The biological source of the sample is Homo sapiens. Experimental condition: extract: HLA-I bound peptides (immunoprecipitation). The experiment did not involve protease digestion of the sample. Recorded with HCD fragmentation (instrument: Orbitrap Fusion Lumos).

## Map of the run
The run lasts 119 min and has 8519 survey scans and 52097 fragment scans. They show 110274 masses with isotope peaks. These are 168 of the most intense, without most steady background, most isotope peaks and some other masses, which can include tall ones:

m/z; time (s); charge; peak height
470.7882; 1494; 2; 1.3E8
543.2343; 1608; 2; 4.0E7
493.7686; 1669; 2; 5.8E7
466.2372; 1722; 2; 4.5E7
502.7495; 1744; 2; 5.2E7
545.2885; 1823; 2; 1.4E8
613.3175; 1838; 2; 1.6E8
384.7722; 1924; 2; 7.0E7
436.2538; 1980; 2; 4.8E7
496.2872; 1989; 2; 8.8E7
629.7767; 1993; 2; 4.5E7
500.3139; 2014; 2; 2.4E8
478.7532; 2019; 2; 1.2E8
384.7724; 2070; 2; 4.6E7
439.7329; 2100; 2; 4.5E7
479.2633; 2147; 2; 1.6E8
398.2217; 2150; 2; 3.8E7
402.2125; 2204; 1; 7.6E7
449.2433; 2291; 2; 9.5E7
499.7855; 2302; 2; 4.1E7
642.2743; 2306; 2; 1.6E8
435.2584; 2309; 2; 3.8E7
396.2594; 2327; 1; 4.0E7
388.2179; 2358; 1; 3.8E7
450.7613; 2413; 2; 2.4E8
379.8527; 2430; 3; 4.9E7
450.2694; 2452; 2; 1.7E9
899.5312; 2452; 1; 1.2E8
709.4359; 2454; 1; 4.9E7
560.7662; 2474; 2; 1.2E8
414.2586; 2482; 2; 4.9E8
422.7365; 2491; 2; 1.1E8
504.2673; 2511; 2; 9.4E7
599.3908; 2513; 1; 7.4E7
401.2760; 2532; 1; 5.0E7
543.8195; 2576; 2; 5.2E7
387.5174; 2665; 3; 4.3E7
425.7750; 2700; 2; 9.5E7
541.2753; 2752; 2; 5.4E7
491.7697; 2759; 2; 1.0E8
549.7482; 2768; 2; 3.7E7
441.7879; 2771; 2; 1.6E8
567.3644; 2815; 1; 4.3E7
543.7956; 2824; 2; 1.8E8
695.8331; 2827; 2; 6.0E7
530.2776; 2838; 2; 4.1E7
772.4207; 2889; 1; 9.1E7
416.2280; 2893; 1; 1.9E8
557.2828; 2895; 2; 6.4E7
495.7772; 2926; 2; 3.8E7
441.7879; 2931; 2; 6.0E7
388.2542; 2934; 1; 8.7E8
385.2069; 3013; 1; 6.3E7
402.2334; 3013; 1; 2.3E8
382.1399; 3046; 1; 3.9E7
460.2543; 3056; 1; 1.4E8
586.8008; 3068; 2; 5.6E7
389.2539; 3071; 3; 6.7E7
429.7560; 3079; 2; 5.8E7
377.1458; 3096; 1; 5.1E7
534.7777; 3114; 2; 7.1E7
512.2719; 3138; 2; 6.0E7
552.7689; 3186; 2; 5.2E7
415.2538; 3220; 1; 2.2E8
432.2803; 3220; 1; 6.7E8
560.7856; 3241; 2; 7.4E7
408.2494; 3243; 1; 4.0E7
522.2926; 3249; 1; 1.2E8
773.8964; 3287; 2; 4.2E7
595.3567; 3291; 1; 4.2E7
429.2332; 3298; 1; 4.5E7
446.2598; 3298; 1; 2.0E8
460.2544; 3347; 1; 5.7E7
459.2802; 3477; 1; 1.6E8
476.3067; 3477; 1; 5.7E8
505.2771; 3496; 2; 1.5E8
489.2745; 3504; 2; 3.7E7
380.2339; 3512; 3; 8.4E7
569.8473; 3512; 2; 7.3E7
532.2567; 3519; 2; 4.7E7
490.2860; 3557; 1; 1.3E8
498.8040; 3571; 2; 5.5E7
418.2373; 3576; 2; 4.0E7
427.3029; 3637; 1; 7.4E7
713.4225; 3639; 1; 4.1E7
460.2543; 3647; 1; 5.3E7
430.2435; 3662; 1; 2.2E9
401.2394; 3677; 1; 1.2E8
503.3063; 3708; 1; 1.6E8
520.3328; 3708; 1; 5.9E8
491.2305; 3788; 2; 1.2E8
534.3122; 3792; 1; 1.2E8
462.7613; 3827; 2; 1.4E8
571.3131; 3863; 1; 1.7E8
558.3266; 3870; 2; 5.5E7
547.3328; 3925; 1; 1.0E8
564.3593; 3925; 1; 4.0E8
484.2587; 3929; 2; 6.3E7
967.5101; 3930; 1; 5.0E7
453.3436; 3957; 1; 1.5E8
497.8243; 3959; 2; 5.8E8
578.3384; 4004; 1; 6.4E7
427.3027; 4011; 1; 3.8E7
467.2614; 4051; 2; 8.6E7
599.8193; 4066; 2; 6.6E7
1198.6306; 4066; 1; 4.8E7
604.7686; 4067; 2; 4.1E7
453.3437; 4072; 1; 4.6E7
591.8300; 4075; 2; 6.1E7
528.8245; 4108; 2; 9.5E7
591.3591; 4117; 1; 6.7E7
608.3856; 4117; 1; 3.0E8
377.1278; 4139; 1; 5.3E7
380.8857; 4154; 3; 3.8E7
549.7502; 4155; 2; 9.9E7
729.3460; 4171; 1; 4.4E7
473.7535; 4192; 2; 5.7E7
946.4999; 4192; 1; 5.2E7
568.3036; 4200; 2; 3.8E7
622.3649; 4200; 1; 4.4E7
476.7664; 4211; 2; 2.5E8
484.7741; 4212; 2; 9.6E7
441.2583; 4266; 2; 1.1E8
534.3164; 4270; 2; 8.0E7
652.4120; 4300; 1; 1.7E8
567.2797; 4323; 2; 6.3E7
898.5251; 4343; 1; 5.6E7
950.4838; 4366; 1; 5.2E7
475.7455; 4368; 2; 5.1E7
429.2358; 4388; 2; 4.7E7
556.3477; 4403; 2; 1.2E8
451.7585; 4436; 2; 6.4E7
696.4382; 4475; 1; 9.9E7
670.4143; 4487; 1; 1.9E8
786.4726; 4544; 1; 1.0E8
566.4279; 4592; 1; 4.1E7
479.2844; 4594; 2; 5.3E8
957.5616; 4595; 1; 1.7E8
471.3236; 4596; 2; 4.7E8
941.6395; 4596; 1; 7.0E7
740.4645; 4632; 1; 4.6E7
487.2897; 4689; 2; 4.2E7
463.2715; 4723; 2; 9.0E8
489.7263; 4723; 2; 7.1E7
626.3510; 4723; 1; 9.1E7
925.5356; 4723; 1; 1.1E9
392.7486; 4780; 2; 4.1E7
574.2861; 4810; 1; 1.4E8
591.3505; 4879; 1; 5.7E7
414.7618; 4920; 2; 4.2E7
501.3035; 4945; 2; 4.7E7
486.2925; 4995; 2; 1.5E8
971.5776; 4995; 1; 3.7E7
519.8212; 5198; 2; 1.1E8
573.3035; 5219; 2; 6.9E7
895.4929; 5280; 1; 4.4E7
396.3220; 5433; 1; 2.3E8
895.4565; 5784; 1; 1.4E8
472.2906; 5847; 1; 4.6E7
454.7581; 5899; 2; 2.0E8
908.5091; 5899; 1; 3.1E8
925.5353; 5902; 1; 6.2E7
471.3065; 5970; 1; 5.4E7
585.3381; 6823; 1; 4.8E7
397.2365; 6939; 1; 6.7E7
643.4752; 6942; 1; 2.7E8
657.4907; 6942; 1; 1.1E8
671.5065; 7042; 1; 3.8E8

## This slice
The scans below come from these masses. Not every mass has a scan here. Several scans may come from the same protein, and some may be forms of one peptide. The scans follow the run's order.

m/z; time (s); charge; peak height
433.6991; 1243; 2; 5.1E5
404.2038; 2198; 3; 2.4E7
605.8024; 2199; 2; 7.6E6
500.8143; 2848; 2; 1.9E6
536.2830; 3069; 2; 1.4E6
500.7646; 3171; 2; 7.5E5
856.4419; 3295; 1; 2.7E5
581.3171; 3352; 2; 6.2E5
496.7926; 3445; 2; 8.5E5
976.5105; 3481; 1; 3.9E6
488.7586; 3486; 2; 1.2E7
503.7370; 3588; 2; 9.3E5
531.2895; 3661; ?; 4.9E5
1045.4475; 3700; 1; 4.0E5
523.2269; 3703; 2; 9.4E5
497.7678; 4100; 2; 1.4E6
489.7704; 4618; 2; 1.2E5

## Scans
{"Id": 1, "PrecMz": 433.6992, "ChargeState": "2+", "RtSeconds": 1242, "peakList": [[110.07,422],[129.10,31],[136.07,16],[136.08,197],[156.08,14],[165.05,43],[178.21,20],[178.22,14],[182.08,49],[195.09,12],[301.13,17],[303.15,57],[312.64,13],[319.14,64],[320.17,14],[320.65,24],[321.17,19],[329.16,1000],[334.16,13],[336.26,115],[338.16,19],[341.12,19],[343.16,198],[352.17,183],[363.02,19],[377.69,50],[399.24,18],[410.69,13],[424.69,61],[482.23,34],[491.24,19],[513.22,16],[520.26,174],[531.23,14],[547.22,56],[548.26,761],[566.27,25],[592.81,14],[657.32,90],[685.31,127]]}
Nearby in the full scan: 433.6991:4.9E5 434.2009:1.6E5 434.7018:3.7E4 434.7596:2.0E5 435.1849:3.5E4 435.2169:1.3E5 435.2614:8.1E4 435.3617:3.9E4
Peptide matches:
- RYGGGGHY (98%)
Assignments: 182.08 is y1, 319.14 is y2, 547.22 is y6, 320.17 is b2, 491.24 is b5, 548.26 is b6, 685.31 is b7, 343.16 is b7^2, 301.13 is y2-H2O, 303.15 is b2-NH3, 531.23 is b6-NH3, 334.16 is b7-H2O^2, 520.26 is a6, 657.32 is a7, 424.69 is prec-H2O^2, 195.09 is internal GH, 110.07 is H immonium, 136.08 is Y immonium

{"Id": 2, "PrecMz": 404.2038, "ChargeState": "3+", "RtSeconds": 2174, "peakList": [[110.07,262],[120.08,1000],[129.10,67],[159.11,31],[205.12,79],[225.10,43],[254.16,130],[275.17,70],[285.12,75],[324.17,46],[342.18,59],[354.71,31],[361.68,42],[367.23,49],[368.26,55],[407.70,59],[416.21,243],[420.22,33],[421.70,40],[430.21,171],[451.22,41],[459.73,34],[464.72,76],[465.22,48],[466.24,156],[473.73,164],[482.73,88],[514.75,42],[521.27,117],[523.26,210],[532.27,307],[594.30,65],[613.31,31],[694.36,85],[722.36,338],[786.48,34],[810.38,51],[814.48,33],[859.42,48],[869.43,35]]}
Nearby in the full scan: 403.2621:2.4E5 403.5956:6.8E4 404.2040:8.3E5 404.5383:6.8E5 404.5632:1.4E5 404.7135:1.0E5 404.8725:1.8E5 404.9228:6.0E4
Peptide matches:
- FPRPDQQHSV (99%)
Assignments: 205.12 is y2, 342.18 is y3, 810.38 is y7, 532.27 is y9^2, 613.31 is b5, 869.43 is b7, 324.17 is y3-H2O, 523.26 is y9-H2O^2, 225.10 is internal HS, 254.16 is internal PR, 466.24 is internal PRPD, 594.30 is internal PRPDQ, 722.36 is internal PRPDQQ, 110.07 is H immonium, 120.08 is F immonium

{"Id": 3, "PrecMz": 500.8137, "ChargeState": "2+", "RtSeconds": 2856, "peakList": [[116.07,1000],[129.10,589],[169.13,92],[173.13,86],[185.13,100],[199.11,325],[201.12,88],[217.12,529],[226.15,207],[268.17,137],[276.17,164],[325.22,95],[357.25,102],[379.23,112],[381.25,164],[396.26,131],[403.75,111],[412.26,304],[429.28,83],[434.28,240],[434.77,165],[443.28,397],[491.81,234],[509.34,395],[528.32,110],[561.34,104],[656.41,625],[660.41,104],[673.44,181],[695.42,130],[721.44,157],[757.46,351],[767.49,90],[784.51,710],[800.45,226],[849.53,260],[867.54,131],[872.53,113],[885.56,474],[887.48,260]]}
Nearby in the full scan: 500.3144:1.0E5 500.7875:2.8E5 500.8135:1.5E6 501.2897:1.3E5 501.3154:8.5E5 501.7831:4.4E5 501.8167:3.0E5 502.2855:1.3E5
Peptide matches:
- KPVAIFKTP (99%)
Assignments: 116.07 is y1, 217.12 is y2, 872.53 is y8, 226.15 is b2, 325.22 is b3, 396.26 is b4, 509.34 is b5, 656.41 is b6, 784.51 is b7, 885.56 is b8, 443.28 is b8^2, 199.11 is y2-H2O, 757.46 is y7-H2O, 379.23 is b4-NH3, 767.49 is b7-NH3, 867.54 is b8-H2O, 434.28 is b8-H2O^2, 434.77 is b8-NH3^2, 491.81 is prec-H2O^2, 185.13 is internal AI, 268.17 is internal PVA, 276.17 is internal FK, 381.25 is internal PVAI, 528.32 is internal PVAIF

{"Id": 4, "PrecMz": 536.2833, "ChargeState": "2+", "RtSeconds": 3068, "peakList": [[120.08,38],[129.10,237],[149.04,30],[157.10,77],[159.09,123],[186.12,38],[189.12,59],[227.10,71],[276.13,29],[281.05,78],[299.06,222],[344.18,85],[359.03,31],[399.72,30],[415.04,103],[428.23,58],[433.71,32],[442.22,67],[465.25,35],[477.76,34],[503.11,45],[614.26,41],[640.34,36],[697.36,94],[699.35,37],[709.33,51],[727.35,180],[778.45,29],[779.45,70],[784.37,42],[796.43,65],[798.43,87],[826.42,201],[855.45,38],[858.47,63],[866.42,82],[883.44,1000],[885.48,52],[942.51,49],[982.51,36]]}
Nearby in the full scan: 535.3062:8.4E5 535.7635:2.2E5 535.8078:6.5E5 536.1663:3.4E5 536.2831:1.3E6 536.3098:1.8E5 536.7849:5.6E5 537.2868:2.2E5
Peptide matches:
- WPRESAVGVA (99%)
Assignments: 189.12 is y2, 885.48 is y9, 727.35 is b6, 826.42 is b7, 883.44 is b8, 442.22 is b8^2, 982.51 is b9, 866.42 is b8-NH3, 433.71 is b8-NH3^2, 699.35 is a6, 798.43 is a7, 855.45 is a8, 129.10 is internal VG-CO, 157.10 is internal VG, 640.34 is internal PRESAV, 159.09 is W immonium

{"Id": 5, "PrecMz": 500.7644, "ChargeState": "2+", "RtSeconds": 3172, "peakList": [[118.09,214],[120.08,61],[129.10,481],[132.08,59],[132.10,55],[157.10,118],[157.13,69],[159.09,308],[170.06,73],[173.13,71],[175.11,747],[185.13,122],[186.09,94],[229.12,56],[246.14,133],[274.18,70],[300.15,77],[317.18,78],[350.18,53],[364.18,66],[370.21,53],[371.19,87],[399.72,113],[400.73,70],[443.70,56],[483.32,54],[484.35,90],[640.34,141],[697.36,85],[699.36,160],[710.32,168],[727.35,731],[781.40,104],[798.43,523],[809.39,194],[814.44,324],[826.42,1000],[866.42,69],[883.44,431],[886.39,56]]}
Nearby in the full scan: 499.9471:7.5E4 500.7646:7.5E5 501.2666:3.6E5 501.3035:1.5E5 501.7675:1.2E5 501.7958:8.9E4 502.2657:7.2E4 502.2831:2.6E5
Against scan 4, this peptide measures about 71.04 Da lighter. The peaks in common include that scan's b6, b7 and b8. Moved by the same mass: that scan's y2 to 118.09 (y1 here), y9 to 814.44 (y8 here).
Peptide matches:
- WPRESAVGV (99%)
Assignments: 118.09 is y1, 175.11 is y2, 274.18 is y3, 814.44 is y8, 727.35 is b6, 364.18 is b6^2, 826.42 is b7, 883.44 is b8, 157.10 is y2-H2O, 710.32 is b6-NH3, 809.39 is b7-NH3, 866.42 is b8-NH3, 699.36 is a6, 798.43 is a7, 640.34 is internal PRESAV, 159.09 is W immonium

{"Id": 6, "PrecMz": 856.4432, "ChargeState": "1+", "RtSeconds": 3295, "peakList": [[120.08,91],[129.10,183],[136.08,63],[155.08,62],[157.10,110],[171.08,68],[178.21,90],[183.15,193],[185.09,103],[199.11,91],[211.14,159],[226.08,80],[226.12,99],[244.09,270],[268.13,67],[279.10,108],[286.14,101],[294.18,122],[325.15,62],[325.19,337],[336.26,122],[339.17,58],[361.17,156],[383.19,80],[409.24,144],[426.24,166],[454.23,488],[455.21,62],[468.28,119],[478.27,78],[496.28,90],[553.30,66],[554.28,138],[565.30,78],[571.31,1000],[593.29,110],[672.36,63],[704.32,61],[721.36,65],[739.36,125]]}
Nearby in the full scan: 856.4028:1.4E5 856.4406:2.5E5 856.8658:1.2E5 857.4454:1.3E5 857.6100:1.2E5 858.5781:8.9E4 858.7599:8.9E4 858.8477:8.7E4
Peptide matches:
- SPTPLNEV (95%)
Assignments: 361.17 is y3, 571.31 is y5, 672.36 is y6, 185.09 is b2, 286.14 is b3, 383.19 is b4, 496.28 is b5, 739.36 is b7, 553.30 is y5-H2O, 554.28 is y5-NH3, 478.27 is b5-H2O, 593.29 is b6-NH3, 721.36 is b7-H2O, 157.10 is a2, 468.28 is a5, 325.19 is internal PLN, 409.24 is internal PTPL, 426.24 is internal TPLN, 454.23 is internal PLNE

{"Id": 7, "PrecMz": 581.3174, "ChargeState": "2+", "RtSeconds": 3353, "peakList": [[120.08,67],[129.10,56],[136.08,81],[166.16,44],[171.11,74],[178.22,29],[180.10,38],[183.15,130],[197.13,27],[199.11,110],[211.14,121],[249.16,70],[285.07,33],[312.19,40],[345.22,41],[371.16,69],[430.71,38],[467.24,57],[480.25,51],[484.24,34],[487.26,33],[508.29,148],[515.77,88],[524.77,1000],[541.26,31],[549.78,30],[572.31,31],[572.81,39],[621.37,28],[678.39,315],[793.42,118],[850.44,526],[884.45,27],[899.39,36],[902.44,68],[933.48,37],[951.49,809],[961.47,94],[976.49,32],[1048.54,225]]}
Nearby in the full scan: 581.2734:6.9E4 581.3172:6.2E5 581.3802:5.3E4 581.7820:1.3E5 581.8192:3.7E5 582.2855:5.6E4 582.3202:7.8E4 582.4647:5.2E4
Peptide matches:
- LPTGDGIYRVA (99%)
Assignments: 345.22 is y3, 508.29 is y4, 621.37 is y5, 678.39 is y6, 793.42 is y7, 850.44 is y8, 951.49 is y9, 1048.54 is y10, 524.77 is y10^2, 211.14 is b2, 312.19 is b3, 484.24 is b5, 541.26 is b6, 487.26 is b9^2, 171.11 is y2-H2O, 933.48 is y9-H2O, 467.24 is y9-H2O^2, 515.77 is y10-H2O^2, 183.15 is a2, 572.31 is prec-H2O^2, 199.11 is internal PT, 371.16 is internal PTGD, 136.08 is Y immonium, 572.81 is prec-H2O^2 M+1

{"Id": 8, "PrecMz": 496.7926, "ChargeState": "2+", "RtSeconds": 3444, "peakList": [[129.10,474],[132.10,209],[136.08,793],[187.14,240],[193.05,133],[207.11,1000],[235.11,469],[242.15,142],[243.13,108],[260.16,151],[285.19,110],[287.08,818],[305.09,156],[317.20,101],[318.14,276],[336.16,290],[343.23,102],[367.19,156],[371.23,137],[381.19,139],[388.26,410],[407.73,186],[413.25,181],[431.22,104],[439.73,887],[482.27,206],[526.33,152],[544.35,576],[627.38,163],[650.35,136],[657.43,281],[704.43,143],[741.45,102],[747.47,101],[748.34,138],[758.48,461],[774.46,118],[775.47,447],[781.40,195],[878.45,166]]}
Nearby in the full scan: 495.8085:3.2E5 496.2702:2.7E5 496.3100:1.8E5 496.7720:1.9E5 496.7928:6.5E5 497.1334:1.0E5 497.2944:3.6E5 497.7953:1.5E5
Peptide matches:
- AYTLGVKQL (99%)
Assignments: 132.10 is y1, 260.16 is y2, 388.26 is y3, 544.35 is y5, 657.43 is y6, 758.48 is y7, 235.11 is b2, 336.16 is b3, 242.15 is y2-H2O, 243.13 is y2-NH3, 371.23 is y3-NH3, 741.45 is y7-NH3, 318.14 is b3-H2O, 431.22 is b4-H2O, 207.11 is a2, 285.19 is internal GVK, 413.25 is internal GVKQ, 136.08 is Y immonium

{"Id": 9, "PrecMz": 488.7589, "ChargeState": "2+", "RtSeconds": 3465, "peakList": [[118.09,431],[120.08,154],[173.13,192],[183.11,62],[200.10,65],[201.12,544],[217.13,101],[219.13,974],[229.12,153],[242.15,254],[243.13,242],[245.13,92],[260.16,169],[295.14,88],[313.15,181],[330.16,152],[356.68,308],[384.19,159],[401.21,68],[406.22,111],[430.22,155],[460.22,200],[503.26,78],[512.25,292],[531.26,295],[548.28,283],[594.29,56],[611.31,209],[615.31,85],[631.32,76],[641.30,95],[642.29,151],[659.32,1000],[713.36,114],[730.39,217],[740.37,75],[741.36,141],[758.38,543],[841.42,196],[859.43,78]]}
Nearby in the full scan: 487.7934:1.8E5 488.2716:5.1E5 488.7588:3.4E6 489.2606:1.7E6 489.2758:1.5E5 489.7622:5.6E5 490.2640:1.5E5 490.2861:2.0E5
Peptide matches:
- FPSQAQVTV (85%)
- PFSQAQVTV (10%)
Assignments (best match): 118.09 is y1, 219.13 is y2, 245.13 is b2, 460.22 is b4, 531.26 is b5, 659.32 is b6, 758.38 is b7, 859.43 is b8, 201.12 is y2-H2O, 641.30 is b6-H2O, 642.29 is b6-NH3, 740.37 is b7-H2O, 741.36 is b7-NH3, 841.42 is b8-H2O, 217.13 is a2, 503.26 is a5, 631.32 is a6, 730.39 is a7, 200.10 is internal QA, 295.14 is internal PSQ-H2O, 313.15 is internal PSQ, 384.19 is internal PSQA, 512.25 is internal PSQAQ, 611.31 is internal PSQAQV, 120.08 is F immonium

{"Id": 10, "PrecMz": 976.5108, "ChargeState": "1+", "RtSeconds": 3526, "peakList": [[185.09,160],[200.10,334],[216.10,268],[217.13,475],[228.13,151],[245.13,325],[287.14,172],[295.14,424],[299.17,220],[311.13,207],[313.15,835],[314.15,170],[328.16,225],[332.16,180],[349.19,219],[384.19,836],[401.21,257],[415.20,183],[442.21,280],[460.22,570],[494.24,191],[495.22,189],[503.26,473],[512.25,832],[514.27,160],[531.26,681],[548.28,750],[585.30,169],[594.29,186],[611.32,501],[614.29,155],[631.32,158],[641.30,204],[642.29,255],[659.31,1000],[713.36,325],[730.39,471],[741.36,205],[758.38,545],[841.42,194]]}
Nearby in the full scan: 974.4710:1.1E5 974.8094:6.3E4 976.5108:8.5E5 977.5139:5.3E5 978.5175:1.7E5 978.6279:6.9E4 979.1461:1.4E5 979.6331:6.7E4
Same neutral mass as scan 9, at another charge. Recurring here: that scan's b2, b4, b5, b6 and b7.
Peptide matches:
- FPSQAQVTV (99%)
Assignments: 245.13 is b2, 332.16 is b3, 460.22 is b4, 531.26 is b5, 659.31 is b6, 758.38 is b7, 442.21 is b4-H2O, 641.30 is b6-H2O, 642.29 is b6-NH3, 741.36 is b7-NH3, 841.42 is b8-H2O, 217.13 is a2, 503.26 is a5, 631.32 is a6, 730.39 is a7, 287.14 is internal SQA, 295.14 is internal PSQ-H2O, 299.17 is internal AQV, 313.15 is internal PSQ, 328.16 is internal QAQ, 384.19 is internal PSQA, 415.20 is internal SQAQ, 512.25 is internal PSQAQ, 611.32 is internal PSQAQV

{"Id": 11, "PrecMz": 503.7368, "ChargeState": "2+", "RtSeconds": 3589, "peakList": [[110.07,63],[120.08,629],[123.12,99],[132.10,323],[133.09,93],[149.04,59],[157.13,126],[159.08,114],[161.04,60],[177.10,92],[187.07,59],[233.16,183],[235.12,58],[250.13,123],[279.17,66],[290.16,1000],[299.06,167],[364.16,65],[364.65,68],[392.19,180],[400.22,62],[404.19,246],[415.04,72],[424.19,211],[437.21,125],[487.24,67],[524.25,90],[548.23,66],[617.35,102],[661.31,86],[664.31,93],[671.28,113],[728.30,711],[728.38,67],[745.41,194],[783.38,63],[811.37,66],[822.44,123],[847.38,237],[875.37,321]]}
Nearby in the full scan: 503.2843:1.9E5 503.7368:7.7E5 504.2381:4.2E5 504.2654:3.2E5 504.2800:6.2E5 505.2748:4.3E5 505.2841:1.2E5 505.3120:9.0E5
Peptide matches:
- DAIHSM[+15.9949]GFI (99%)
Assignments: 132.10 is y1, 279.17 is y2, 187.07 is b2, 437.21 is b4, 524.25 is b5, 671.28 is b6, 728.30 is b7, 364.65 is b7^2, 875.37 is b8, 664.31 is b7-CH4SO, 811.37 is b8-CH4SO, 159.08 is a2, 847.38 is a8, 110.07 is H immonium, 120.08 is F immonium

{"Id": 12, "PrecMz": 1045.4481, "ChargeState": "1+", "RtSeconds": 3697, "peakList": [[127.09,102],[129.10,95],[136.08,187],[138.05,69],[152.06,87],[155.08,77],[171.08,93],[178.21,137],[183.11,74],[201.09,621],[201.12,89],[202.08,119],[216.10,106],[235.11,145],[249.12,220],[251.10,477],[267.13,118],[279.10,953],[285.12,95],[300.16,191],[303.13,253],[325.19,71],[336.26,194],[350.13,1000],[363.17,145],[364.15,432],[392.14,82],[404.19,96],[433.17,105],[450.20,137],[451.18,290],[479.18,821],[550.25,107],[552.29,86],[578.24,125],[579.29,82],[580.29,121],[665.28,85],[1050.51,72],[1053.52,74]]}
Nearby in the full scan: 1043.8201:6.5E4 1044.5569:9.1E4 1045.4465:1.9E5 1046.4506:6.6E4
Peptide matches:
- DYAEVSNTF (99%)
Assignments: 267.13 is y2, 279.10 is b2, 350.13 is b3, 479.18 is b4, 578.24 is b5, 665.28 is b6, 249.12 is y2-H2O, 363.17 is y3-H2O, 450.20 is y4-H2O, 451.18 is y4-NH3, 550.25 is y5-NH3, 251.10 is a2, 201.09 is internal AE, 202.08 is internal SN, 216.10 is internal NT, 235.11 is internal YA, 285.12 is internal SNT-H2O, 300.16 is internal AEV, 303.13 is internal SNT, 364.15 is internal YAE, 136.08 is Y immonium

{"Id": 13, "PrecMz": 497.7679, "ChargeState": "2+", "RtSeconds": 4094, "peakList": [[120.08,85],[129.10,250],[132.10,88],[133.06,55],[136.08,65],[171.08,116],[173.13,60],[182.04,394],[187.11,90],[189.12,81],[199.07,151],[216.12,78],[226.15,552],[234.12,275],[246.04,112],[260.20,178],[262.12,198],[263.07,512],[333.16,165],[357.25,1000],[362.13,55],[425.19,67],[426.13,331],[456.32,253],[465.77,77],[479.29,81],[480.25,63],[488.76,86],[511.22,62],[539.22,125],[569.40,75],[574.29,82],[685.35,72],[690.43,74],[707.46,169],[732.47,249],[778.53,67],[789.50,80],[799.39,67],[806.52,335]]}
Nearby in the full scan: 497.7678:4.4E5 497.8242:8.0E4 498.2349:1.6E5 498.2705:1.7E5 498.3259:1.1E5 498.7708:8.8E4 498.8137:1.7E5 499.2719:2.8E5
Peptide matches:
- DM[+15.9949]YLVPKL (99%)
Assignments: 132.10 is y1, 260.20 is y2, 357.25 is y3, 456.32 is y4, 569.40 is y5, 732.47 is y6, 263.07 is b2, 426.13 is b3, 539.22 is b4, 199.07 is b2-CH4SO, 362.13 is b3-CH4SO, 574.29 is b5-CH4SO, 511.22 is a4, 465.77 is prec-CH4SO^2, 488.76 is prec-H2O^2, 226.15 is internal PK, 136.08 is Y immonium

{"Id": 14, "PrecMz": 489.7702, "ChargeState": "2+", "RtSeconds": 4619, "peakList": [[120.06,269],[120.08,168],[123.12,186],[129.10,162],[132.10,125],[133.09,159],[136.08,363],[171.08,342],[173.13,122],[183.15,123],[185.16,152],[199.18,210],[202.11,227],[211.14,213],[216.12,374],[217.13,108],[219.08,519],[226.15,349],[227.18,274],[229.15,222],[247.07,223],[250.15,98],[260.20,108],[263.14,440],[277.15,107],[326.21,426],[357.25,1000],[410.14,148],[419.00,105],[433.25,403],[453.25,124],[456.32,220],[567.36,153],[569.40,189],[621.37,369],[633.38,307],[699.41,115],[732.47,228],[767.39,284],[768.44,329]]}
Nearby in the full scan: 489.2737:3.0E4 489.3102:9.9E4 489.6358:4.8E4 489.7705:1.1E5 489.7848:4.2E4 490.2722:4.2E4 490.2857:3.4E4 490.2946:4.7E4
Relative to scan 13, this peptide measures about 16.00 Da lighter. The peaks in common include that scan's y1, y2, y3, y4, y5 and y6. Shifted by that mass: that scan's b2 to 247.07, b3 to 410.14.
Peptide matches:
- DMYLVPKL (99%)
Assignments: 132.10 is y1, 260.20 is y2, 357.25 is y3, 456.32 is y4, 569.40 is y5, 732.47 is y6, 247.07 is b2, 410.14 is b3, 219.08 is a2, 136.08 is Y immonium

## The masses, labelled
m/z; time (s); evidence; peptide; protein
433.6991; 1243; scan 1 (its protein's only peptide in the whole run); RYGGGGHY; RBMXL3 (rests on one peptide)
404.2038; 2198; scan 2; FPRPDQQHSV; CETP
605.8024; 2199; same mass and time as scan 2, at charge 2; FPRPDQQHSV; CETP
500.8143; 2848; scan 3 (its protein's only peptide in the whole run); KPVAIFKTP; RECQL5 (rests on one peptide)
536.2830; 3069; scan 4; WPRESAVGVA; NAIP
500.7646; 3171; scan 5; WPRESAVGV; NAIP
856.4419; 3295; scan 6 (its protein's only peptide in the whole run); SPTPLNEV; MS4A4A (rests on one peptide)
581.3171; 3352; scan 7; LPTGDGIYRVA; NAIP
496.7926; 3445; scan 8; AYTLGVKQL; EEF1A1 (or a close relative)
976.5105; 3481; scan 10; FPSQAQVTV; CETP
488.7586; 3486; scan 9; FPSQAQVTV; CETP
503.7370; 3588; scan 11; DAIHSM[+15.9949]GFI; ROCK1
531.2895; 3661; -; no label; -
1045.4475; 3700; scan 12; DYAEVSNTF; POLR3C
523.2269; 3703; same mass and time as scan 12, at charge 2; DYAEVSNTF; POLR3C
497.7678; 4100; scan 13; DM[+15.9949]YLVPKL; POLR3C
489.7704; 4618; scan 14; DMYLVPKL; POLR3C

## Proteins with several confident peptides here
- Scans 2, 9 and 10: 2 peptides of Cholesteryl ester transfer protein (CETP, P11597). These scans cover residues 332-340 and 367-376 of its 493 residues.
- Scans 4, 5 and 7: 3 peptides of Baculoviral IAP repeat-containing protein 1 (NAIP, Q13075). These scans cover residues 288-297 and 1242-1252 of its 1403 residues.
- Scans 12, 13 and 14: 2 peptides of DNA-directed RNA polymerase III subunit RPC3 (POLR3C, Q9BUI4). These scans cover residues 140-148 and 186-193 of its 534 residues.